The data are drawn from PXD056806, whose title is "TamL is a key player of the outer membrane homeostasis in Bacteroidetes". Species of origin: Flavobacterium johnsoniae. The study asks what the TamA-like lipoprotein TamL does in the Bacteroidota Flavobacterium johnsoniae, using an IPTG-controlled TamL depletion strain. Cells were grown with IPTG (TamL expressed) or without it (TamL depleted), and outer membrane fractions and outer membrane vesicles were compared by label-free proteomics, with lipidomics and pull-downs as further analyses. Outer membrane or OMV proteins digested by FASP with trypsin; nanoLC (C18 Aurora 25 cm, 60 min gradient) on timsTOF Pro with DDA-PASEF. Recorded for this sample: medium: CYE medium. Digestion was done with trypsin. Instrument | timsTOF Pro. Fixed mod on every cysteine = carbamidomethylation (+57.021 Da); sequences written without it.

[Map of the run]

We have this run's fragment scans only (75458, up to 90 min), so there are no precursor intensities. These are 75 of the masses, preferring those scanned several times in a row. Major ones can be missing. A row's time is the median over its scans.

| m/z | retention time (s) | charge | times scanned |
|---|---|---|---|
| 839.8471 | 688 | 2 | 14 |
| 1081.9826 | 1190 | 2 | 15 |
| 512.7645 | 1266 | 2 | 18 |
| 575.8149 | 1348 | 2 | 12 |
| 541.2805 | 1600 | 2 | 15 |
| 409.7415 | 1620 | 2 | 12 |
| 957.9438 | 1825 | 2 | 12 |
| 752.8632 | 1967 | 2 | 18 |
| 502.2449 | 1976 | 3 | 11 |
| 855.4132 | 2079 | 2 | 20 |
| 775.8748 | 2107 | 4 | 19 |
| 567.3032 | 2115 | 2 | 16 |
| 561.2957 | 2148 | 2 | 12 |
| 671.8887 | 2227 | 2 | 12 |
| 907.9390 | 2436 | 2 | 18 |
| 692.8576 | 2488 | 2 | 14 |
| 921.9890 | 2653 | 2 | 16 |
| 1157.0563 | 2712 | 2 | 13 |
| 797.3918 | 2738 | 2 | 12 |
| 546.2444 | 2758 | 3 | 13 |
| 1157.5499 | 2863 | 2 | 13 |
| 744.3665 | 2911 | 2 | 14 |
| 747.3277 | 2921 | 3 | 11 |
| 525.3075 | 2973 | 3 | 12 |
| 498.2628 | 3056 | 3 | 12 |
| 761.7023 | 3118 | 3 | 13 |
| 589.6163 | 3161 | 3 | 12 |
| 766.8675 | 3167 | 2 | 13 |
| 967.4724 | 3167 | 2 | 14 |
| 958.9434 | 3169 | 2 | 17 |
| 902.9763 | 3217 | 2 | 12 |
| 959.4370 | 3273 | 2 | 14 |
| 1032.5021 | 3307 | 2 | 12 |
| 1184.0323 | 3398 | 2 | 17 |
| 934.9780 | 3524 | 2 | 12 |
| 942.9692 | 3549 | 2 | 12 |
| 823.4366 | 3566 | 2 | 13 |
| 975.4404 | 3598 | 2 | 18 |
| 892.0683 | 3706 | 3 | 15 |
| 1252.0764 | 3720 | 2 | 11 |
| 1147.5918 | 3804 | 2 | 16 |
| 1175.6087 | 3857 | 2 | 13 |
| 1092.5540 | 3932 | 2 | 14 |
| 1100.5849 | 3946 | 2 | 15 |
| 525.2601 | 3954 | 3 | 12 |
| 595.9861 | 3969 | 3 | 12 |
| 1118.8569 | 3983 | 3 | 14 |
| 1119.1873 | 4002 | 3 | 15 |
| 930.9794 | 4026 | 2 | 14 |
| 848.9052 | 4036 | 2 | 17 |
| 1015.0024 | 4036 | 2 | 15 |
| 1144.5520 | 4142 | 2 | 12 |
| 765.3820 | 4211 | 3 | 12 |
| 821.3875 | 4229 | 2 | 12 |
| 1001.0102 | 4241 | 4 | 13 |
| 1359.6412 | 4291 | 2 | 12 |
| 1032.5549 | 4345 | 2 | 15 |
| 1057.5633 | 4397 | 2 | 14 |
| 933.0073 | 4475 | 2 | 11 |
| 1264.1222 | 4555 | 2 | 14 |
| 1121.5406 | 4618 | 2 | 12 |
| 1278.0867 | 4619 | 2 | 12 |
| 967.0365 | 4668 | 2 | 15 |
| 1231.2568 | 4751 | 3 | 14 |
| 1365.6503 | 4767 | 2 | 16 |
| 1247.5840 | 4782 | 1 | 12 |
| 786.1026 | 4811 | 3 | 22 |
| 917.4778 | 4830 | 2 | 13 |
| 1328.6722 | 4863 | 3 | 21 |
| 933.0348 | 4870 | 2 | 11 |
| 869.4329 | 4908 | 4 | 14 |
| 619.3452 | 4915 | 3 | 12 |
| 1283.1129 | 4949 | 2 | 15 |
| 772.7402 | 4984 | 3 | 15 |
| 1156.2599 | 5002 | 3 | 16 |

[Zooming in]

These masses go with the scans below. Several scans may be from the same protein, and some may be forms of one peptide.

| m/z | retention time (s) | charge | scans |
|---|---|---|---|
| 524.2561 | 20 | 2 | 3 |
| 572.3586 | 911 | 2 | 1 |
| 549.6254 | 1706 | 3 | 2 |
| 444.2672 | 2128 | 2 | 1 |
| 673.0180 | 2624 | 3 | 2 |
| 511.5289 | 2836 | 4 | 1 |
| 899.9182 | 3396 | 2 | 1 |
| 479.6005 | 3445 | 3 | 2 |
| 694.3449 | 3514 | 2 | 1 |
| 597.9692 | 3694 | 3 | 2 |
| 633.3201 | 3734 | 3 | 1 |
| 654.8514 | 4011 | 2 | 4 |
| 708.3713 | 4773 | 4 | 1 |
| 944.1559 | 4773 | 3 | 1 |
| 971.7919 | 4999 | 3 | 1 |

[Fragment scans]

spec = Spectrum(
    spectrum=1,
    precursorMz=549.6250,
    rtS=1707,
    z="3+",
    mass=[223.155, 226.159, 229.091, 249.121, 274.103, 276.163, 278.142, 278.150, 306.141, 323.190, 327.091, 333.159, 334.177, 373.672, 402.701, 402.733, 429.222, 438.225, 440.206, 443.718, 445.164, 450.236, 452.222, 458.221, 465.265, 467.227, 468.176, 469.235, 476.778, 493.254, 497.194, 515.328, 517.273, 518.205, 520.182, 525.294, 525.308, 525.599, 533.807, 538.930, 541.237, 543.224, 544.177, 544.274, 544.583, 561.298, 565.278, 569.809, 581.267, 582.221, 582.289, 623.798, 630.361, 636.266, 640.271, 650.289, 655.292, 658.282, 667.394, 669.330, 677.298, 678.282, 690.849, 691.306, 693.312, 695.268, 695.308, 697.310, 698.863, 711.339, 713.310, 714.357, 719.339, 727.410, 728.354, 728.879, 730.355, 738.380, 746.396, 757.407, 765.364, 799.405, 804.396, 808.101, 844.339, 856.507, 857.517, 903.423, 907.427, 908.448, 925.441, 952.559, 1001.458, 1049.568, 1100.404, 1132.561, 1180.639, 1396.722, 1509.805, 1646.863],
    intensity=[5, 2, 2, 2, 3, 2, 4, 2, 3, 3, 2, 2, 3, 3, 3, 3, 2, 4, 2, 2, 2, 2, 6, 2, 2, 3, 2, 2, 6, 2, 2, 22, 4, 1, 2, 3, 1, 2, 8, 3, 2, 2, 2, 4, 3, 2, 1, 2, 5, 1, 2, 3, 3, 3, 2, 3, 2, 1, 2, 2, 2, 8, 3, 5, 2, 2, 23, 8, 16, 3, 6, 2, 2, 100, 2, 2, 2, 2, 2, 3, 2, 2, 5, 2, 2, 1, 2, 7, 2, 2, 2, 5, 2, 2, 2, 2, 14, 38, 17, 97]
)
First choice: HITDNNPKPDLNIR (very strong, 99%)
Protein: DNA 3'-5' helicase (Fjoh_2924, A5FFS5)
Annotation:
a2	223.16
b8-NH3^2	452.22
b4	467.23
y8^2	476.78
y4	515.33
y9-NH3^2	525.29
y9^2	533.81
b5	581.27
y5	630.36
b6-H2O	677.30
b6-NH3	678.28
b6	695.31
y12^2	698.86
y6	727.41
b13-NH3^2	728.35
y13-H2O^2	746.40
b8-NH3	903.42
y8	952.56
y9-NH3	1049.57
y10	1180.64
y12	1396.72
y13	1509.81
parent	1646.86

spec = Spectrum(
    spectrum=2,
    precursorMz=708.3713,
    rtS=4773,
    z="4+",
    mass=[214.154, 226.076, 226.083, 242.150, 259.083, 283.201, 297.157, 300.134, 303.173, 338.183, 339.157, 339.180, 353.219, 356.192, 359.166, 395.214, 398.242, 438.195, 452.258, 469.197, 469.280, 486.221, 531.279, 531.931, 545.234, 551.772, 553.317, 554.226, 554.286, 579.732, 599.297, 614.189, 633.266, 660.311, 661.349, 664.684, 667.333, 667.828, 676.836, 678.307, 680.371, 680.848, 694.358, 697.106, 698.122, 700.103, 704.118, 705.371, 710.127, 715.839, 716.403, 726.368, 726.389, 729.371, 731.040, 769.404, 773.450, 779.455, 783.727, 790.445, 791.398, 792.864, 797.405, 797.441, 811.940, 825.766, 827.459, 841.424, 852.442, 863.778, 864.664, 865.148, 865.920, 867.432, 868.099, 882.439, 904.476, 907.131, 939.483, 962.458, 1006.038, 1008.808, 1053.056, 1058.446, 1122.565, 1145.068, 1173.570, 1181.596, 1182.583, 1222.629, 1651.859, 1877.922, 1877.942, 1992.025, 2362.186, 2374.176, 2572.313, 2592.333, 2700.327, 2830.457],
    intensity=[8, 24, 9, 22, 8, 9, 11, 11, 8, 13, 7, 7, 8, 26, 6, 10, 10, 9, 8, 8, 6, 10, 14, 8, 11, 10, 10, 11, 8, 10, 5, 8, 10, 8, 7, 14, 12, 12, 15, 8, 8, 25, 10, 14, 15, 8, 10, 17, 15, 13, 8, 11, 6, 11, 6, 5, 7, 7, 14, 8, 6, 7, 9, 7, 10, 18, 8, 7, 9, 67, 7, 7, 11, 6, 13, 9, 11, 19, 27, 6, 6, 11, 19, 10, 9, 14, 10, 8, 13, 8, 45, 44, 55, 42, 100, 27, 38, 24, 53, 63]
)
First choice: IQNIEELLNGIKDFTEGQKEIDGAR (strong, 90%)
Protein: DNA 3'-5' helicase (Fjoh_2924, A5FFS5)
Annotation:
a2	214.15
b2	242.15
y3	303.17
b3-H2O	338.18
b3	356.19
internal LLNG	398.24
b4-NH3	452.26
b4	469.28
internal NIEE	486.22
y5	531.28
y14^3	531.93
y10^2	551.77
y12-NH3^2	667.33
parent-NH3^4	704.12
y14^2	797.41
y22^3	825.77
y23^3	863.78
y16^2	882.44
y17^2	939.48
y21^2	1181.60
y17	1877.94
y21	2362.19
y23-NH3	2572.31
y24-NH3	2700.33
parent	2830.46

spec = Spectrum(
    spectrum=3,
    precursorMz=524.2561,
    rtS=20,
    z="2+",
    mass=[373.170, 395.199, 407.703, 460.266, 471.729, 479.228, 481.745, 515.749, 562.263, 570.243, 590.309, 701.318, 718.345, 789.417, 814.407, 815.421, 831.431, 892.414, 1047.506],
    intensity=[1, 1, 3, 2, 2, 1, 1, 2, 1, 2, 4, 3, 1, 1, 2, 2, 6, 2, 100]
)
First choice: SELEEERR (strong, 90%)
Protein: DNA 3'-5' helicase (Fjoh_2924, A5FFS5)
Annotation:
y6-NH3^2	407.70
y3	460.27
y7-H2O^2	471.73
parent-NH3^2	515.75
b5-H2O	570.24
y5-NH3	701.32
y5	718.35
y6-NH3	814.41
y6	831.43
parent	1047.51

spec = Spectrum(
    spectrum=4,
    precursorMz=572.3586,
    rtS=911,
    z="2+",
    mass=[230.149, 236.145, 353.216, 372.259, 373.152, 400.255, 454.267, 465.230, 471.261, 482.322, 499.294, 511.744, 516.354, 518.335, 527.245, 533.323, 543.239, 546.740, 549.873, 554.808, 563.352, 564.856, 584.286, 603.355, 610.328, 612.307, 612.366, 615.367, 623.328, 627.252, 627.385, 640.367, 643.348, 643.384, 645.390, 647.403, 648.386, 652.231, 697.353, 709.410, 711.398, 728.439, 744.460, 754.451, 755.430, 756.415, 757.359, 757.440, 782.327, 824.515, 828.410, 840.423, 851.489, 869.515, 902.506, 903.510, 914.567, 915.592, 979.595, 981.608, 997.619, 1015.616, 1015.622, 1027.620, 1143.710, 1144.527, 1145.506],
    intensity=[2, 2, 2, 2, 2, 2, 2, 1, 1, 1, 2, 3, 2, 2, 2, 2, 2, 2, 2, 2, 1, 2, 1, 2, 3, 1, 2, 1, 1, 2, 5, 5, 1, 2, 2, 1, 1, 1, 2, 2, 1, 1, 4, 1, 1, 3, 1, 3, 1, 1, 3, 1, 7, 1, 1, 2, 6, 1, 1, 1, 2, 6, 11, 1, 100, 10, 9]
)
First choice: KTGLVQELKK (very strong, 99%)
Protein: DNA 3'-5' helicase (Fjoh_2924, A5FFS5)
Annotation:
b2	230.15
a4	372.26
b4	400.26
parent-H2O^2	563.35
b6	627.39
y5	645.39
y6	744.46
b7	756.42
b8-H2O	851.49
b8	869.52
y8	914.57
b9-H2O	979.60
b9	997.62
y9	1015.62
parent	1143.71

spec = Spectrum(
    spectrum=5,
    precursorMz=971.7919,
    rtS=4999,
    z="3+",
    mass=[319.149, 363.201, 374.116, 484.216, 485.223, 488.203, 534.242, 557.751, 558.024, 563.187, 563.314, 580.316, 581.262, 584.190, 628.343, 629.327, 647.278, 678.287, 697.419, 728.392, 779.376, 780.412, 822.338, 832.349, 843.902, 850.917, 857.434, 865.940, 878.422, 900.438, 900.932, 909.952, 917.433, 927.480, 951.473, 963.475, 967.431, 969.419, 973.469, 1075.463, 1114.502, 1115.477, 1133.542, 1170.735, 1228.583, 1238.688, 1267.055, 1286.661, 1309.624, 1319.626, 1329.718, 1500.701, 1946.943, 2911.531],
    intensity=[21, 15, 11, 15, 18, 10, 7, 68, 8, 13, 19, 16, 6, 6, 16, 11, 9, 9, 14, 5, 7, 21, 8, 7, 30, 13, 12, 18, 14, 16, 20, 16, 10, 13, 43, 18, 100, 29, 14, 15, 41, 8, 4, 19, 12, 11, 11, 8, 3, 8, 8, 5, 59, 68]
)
First choice: GLEFPHVFVVGMEEDLFPSAMSMSTR (strong, 90%)
Protein: DNA 3'-5' helicase (Fjoh_2924, A5FFS5)
Annotation:
y3	363.20
y9^2	484.22
y10^2	557.75
b10^2	563.31
y5	581.26
b7	780.41
b15^2	843.90
b16^2	900.44
b16^2 isotope	900.93
b8	927.48
y9	967.43
y10	1114.50
b24^2	1319.63
b17	1946.94

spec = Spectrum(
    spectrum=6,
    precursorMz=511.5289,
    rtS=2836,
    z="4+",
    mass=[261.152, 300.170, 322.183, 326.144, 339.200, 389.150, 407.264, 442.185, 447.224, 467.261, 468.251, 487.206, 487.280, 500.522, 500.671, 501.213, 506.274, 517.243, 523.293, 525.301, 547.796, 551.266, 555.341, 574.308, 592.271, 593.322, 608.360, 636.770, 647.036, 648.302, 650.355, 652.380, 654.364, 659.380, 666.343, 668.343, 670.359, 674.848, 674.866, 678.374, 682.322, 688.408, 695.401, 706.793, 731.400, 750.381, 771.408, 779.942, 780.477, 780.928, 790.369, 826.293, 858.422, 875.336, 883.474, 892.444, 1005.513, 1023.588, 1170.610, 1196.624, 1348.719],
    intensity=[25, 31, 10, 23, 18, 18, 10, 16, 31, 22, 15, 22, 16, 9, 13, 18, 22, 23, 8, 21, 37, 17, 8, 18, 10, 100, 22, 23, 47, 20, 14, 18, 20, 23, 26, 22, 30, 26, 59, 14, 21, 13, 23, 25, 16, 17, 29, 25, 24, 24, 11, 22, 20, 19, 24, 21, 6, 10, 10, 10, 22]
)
First choice: SVGQLPIYYNQKPSAIHK (strong, 90%)
Protein: Candidate beta-glycosidase Glycoside hydrolase family 3 (Fjoh_2042, A5FI94)
Annotation:
b5-H2O	467.26
b5-NH3	468.25
internal PSAIH	506.27
y10^2	593.32
y6	652.38
y11-NH3^2	666.34
y11^2	674.85
b7-NH3	678.37
b7	695.40
y12^2	731.40
y13-NH3^2	771.41
y7	780.48
y11	1348.72

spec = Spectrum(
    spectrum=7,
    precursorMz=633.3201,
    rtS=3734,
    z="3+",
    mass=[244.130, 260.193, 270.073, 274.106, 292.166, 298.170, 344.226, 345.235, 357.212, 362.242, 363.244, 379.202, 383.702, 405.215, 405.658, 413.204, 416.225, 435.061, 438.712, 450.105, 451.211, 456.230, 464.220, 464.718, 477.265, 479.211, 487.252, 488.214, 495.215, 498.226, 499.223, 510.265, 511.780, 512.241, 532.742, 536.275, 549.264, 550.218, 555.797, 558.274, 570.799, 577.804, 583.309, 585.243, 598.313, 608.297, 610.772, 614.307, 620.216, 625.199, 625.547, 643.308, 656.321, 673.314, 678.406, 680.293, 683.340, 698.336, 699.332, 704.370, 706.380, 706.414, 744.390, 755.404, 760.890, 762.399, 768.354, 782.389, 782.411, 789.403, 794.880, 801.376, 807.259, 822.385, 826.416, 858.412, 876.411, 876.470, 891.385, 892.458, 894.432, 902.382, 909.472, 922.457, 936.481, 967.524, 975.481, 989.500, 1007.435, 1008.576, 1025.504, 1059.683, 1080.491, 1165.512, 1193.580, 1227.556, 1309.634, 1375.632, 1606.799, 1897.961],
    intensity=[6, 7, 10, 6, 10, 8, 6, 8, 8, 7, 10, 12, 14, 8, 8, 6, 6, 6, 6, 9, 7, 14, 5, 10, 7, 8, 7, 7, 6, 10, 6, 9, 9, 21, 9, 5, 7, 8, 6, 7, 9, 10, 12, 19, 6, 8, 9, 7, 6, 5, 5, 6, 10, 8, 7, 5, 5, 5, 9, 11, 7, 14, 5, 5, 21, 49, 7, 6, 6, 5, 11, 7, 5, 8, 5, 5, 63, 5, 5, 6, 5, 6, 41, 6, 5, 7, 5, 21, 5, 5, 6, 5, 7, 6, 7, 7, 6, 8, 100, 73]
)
First choice: YKSPIDGDIFGDIDKSK (very strong, 99%)
Protein: DNA 3'-5' helicase (Fjoh_2924, A5FFS5)
Annotation:
b2	292.17
y3-H2O	344.23
internal IDK	357.21
y3	362.24
b3	379.20
internal SPID	413.20
b8^2	438.71
y4	477.27
y9^2	511.78
y15^3	536.28
b6	704.37
y7-H2O	744.39
y7	762.40
b8-H2O	858.41
b8	876.41
y8-NH3	892.46
y8	909.47
b9	989.50
b11	1193.58
y12	1309.63
y15	1606.80
parent	1897.96

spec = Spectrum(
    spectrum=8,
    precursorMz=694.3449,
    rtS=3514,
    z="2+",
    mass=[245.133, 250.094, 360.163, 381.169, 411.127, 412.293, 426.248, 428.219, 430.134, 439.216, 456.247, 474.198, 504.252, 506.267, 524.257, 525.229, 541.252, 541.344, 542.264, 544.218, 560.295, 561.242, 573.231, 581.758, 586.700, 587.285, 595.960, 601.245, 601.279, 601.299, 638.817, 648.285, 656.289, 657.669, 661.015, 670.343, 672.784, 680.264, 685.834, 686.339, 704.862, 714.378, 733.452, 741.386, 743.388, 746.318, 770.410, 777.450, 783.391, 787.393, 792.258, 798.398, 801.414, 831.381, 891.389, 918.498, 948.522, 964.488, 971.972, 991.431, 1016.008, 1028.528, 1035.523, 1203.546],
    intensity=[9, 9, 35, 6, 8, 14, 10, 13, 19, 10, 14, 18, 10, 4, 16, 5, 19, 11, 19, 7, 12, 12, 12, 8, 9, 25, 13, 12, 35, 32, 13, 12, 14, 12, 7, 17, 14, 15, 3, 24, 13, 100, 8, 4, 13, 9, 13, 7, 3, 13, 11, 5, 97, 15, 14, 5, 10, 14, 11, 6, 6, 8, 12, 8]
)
First choice: LMDNLSLPAEER (very strong, 99%)
Protein: cAMP-binding domain of CRP or a regulatory subunit of cAMP-dependent protein kinases (SAMN05444388_101169, A0A1M5FYL6)
Annotation:
b2	245.13
b3	360.16
b4	474.20
y9-NH3^2	506.27
b5	587.29
y5	601.30
parent-NH3^2	685.83
y6	714.38
y7-H2O	783.39
b7	787.39
y7	801.41
y9	1028.53

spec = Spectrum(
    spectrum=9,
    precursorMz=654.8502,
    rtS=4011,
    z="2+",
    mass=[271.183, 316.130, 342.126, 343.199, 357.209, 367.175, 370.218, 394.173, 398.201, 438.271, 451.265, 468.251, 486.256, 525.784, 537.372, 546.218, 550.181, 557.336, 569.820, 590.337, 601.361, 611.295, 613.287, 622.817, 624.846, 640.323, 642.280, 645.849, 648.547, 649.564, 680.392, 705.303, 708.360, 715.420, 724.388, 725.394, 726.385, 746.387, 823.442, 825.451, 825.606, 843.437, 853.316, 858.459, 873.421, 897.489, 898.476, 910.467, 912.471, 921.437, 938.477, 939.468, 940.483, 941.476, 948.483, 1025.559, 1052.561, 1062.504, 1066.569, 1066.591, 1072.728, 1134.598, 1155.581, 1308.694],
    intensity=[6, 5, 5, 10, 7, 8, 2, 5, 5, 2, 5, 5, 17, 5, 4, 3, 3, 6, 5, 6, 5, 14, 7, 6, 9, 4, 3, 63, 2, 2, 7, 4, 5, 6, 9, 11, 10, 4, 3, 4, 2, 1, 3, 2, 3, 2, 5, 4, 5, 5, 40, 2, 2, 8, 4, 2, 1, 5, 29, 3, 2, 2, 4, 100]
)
First choice: EIKDVLCYLR (very strong, 99%)
Protein: DNA 3'-5' helicase (Fjoh_2924, A5FFS5)
Annotation:
internal KDV	343.20
y3	451.27
b4-H2O	468.25
b4	486.26
y9^2	590.34
y4	611.30
parent-H2O^2	645.85
b6-H2O	680.39
y5	724.39
y6	823.44
y7-NH3	921.44
y7	938.48
y8	1066.57
b9	1134.60
parent	1308.69

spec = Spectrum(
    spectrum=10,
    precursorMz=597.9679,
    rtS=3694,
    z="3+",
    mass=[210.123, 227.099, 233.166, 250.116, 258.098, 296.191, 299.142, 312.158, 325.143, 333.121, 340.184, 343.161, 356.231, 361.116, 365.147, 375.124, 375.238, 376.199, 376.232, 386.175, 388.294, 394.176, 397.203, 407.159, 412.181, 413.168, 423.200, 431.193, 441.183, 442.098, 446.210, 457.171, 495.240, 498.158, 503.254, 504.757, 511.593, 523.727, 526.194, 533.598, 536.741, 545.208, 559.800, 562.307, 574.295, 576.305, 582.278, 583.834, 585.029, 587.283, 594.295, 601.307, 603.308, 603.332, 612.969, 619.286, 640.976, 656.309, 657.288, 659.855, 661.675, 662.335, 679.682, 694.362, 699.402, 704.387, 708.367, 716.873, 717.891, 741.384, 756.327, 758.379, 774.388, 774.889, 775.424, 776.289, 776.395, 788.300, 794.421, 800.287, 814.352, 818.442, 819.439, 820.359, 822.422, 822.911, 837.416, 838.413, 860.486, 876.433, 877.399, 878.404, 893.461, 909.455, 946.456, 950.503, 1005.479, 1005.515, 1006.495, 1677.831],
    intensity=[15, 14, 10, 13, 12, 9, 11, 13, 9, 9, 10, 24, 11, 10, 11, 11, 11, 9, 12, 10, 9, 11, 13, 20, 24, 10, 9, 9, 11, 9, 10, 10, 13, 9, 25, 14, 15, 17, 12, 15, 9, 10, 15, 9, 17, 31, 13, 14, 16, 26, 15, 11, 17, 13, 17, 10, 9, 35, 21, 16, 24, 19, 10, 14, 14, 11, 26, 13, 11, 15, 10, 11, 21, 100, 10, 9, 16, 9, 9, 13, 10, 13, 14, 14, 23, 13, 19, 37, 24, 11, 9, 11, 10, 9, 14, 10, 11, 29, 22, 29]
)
First choice: LMDNLSLPAEERFEK (very strong, 99%)
Protein: cAMP-binding domain of CRP or a regulatory subunit of cAMP-dependent protein kinases (SAMN05444388_101169, A0A1M5FYL6)
Annotation:
internal DNL	343.16
internal MDN	361.12
y7-NH3^2	446.21
b4-NH3	457.17
y8^2	503.25
y9^2	559.80
y4-NH3	562.31
b5	587.28
y10-H2O^2	594.30
y10^2	603.31
b6-H2O	656.31
b6-NH3	657.29
y11^2	659.86
y5	708.37
y12^2	716.87
y13^2	774.39
y6	837.42
y8	1005.52

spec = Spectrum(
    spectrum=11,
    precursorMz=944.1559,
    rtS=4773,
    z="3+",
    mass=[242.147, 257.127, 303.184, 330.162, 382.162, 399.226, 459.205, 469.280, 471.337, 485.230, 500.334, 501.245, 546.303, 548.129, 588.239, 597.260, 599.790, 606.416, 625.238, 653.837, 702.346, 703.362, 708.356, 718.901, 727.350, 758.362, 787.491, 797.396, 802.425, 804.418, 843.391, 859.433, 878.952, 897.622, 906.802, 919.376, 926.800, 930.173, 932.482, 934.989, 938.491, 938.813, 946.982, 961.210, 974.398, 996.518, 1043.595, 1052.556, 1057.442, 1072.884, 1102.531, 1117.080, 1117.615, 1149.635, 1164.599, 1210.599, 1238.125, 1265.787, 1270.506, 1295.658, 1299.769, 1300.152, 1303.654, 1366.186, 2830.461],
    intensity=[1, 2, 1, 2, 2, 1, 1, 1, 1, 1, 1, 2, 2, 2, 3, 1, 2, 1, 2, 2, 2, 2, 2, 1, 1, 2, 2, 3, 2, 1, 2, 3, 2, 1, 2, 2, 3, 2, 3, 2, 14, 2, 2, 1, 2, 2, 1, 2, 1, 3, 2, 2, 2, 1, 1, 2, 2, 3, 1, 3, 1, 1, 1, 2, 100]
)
Same neutral mass as scan 2, at another charge and at about the same time. The peaks in common include that scan's b2, b4 and y14^2.
First choice: IQNIEELLNGIKDFTEGQKEIDGAR (strong, 90%)
Protein: DNA 3'-5' helicase (Fjoh_2924, A5FFS5)
Annotation:
b2	242.15
b4	469.28
b6	727.35
y14^2	797.40
parent-NH3^3	938.49
y19^2	1052.56
y10	1102.53
y20^2	1117.08
y22^2	1238.13

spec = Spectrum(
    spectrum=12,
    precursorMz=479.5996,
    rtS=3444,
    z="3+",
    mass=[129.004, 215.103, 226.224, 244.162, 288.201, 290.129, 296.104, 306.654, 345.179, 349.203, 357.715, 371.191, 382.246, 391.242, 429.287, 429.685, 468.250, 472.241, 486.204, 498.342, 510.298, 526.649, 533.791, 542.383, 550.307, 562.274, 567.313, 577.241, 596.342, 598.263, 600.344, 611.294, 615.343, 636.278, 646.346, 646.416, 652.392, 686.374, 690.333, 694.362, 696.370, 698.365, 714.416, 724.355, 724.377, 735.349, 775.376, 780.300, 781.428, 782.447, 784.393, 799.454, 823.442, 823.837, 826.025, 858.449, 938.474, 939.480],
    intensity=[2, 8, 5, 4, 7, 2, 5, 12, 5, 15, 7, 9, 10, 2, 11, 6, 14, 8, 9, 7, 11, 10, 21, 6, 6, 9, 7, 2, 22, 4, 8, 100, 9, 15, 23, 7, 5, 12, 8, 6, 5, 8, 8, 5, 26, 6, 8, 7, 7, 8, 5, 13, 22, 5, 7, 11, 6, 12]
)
Compared with scan 9, the neutral mass is about 128.09 Da heavier. The peaks in common include scan 9's y4, y5, y6 and y7.
First choice: KEIKDVLCYLR (very strong, 99%)
Protein: DNA 3'-5' helicase (Fjoh_2924, A5FFS5)
Annotation:
y2	288.20
y8^2	533.79
b5-H2O	596.34
y4	611.29
y5	724.38
y6	823.44
y7	938.47

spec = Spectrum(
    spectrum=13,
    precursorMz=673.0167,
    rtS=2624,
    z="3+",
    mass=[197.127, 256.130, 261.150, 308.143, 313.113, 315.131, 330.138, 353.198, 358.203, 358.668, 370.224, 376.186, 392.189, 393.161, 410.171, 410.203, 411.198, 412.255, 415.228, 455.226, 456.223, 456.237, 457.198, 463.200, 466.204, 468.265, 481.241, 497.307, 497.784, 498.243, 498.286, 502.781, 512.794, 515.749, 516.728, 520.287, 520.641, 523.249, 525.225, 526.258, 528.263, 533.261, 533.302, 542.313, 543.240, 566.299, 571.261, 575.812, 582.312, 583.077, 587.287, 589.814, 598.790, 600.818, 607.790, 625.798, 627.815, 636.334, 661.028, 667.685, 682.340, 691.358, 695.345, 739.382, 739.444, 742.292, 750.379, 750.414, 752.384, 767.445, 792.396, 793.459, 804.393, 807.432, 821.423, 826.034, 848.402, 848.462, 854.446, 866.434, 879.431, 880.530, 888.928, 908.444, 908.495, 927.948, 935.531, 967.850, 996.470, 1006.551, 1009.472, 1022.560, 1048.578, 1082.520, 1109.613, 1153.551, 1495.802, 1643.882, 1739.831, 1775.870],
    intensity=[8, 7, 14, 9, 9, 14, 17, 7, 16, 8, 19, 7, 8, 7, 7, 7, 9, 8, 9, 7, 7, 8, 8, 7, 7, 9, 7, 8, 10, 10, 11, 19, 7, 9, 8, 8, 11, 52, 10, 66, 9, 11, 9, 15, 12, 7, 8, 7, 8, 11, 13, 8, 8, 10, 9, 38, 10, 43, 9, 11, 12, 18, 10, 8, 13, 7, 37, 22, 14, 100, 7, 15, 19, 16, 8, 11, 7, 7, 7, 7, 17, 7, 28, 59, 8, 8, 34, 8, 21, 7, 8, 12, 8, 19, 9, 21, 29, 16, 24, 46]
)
First choice: LKPVSGNAPASSSANLFDNK (very strong, 99%)
Protein: DNA 3'-5' helicase (Fjoh_2924, A5FFS5)
Annotation:
internal PV	197.13
internal PAS	256.13
y3	376.19
internal KPVS	412.26
internal PVSGN	455.23
b10^2	468.27
y9^2	498.24
b11-H2O^2	502.78
y4	523.25
b13-H2O^2	589.81
y12^2	625.80
y5	636.33
b15-H2O^2	682.34
b15^2	691.36
b16-NH3^2	739.38
a8	739.44
y6	750.38
b8-NH3	750.41
b8	767.45
y7-NH3	804.39
y7	821.42
y18-H2O^2	879.43
y8	908.44
b10	935.53
b11	1022.56
y10	1082.52
b12	1109.61
y11	1153.55
b18-NH3	1739.83
y18	1775.87

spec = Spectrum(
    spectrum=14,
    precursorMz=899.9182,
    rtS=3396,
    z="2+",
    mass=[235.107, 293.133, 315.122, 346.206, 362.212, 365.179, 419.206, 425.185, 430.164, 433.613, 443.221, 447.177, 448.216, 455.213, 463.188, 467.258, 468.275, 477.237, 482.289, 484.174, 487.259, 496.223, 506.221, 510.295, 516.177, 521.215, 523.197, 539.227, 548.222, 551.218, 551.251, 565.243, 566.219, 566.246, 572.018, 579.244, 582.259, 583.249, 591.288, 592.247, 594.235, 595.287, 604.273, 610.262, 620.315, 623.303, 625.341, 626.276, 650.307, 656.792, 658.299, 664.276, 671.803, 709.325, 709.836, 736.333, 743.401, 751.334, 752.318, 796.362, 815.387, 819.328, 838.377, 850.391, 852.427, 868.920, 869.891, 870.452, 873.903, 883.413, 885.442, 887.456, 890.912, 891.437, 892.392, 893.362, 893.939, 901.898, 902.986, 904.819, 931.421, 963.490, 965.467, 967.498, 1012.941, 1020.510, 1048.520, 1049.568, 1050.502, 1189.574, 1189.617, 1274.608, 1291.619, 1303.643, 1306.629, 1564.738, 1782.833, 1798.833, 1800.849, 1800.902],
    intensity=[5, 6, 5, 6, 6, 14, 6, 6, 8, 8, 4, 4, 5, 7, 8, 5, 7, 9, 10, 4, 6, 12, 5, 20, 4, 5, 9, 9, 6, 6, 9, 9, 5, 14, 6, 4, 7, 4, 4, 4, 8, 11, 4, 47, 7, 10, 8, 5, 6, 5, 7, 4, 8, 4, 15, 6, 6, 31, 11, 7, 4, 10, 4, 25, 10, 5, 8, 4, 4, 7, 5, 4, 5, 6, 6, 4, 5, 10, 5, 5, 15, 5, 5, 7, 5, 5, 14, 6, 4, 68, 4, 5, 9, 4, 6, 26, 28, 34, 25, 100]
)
First choice: AYFNNPELVEADAM[Oxidation]AK (very strong, 99%)
Protein: DNA 3'-5' helicase (Fjoh_2924, A5FFS5)
Annotation:
b2	235.11
y3	365.18
internal YFN	425.19
b4	496.22
internal YFNN	539.23
y5	551.25
b5-H2O	592.25
y11^2	595.29
y6-H2O	604.27
b5	610.26
y13^2	709.33
y7	751.33
b7-NH3	819.33
y8	850.39
parent-H2O^2	890.91
b8-H2O	931.42
y9	963.49
a9	1020.51
b9	1048.52
y11	1189.57
y12	1303.64
y14	1564.74
parent	1798.83

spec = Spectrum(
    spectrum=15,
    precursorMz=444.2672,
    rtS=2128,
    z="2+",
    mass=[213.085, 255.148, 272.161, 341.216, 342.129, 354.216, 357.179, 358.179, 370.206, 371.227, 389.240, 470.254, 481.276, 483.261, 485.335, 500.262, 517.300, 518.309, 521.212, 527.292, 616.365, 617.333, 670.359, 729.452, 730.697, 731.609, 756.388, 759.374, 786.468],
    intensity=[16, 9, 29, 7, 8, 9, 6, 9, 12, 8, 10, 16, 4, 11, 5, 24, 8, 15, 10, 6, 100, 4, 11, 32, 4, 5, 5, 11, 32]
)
First choice: TGLVQELK (strong, 90%)
Protein: DNA 3'-5' helicase (Fjoh_2924, A5FFS5)
Annotation:
b3	272.16
internal VQE	357.18
b4	371.23
y3	389.24
b5-H2O	481.28
y4	517.30
y5	616.37
y6	729.45
y7	786.47

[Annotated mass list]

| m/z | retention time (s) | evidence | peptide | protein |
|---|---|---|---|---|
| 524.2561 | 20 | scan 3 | SELEEERR | DNA 3'-5' helicase (A5FFS5) |
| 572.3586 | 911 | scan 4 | KTGLVQELKK | DNA 3'-5' helicase (A5FFS5) |
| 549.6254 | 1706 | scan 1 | HITDNNPKPDLNIR | DNA 3'-5' helicase (A5FFS5) |
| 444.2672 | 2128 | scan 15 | TGLVQELK | DNA 3'-5' helicase (A5FFS5) |
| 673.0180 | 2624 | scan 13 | LKPVSGNAPASSSANLFDNK | DNA 3'-5' helicase (A5FFS5) |
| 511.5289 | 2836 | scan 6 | SVGQLPIYYNQKPSAIHK | Candidate beta-glycosidase Glycoside hydrolase family 3 (A5FI94) |
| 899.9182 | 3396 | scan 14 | AYFNNPELVEADAM[Oxidation]AK | DNA 3'-5' helicase (A5FFS5) |
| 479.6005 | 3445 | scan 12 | KEIKDVLCYLR | DNA 3'-5' helicase (A5FFS5) |
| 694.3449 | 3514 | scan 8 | LMDNLSLPAEER | cAMP-binding domain of CRP or a regulatory subunit of cAMP-dependent protein kinases (A0A1M5FYL6) |
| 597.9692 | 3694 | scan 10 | LMDNLSLPAEERFEK | cAMP-binding domain of CRP or a regulatory subunit of cAMP-dependent protein kinases (A0A1M5FYL6) |
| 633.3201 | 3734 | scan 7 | YKSPIDGDIFGDIDKSK | DNA 3'-5' helicase (A5FFS5) |
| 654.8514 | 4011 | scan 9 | EIKDVLCYLR | DNA 3'-5' helicase (A5FFS5) |
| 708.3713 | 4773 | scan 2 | IQNIEELLNGIKDFTEGQKEIDGAR | DNA 3'-5' helicase (A5FFS5) |
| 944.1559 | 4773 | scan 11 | IQNIEELLNGIKDFTEGQKEIDGAR | DNA 3'-5' helicase (A5FFS5) |
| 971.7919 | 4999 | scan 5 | GLEFPHVFVVGMEEDLFPSAMSMSTR | DNA 3'-5' helicase (A5FFS5) |

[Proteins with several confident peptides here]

- Scans 1, 2, 3, 4, 5, 7, 9, 11, 12, 13, 14 and 15: 11 peptides of DNA 3'-5' helicase (Fjoh_2924, A5FFS5). These scans cover residues 156-171, 392-402, 494-503, 513-537, 573-606, 662-678, 692-705 and 707-726 of its 778 residues.
- Scans 8 and 10: 2 peptides of cAMP-binding domain of CRP or a regulatory subunit of cAMP-dependent protein kinases (SAMN05444388_101169, A0A1M5FYL6). These scans cover residues 139-153 of its 191 residues.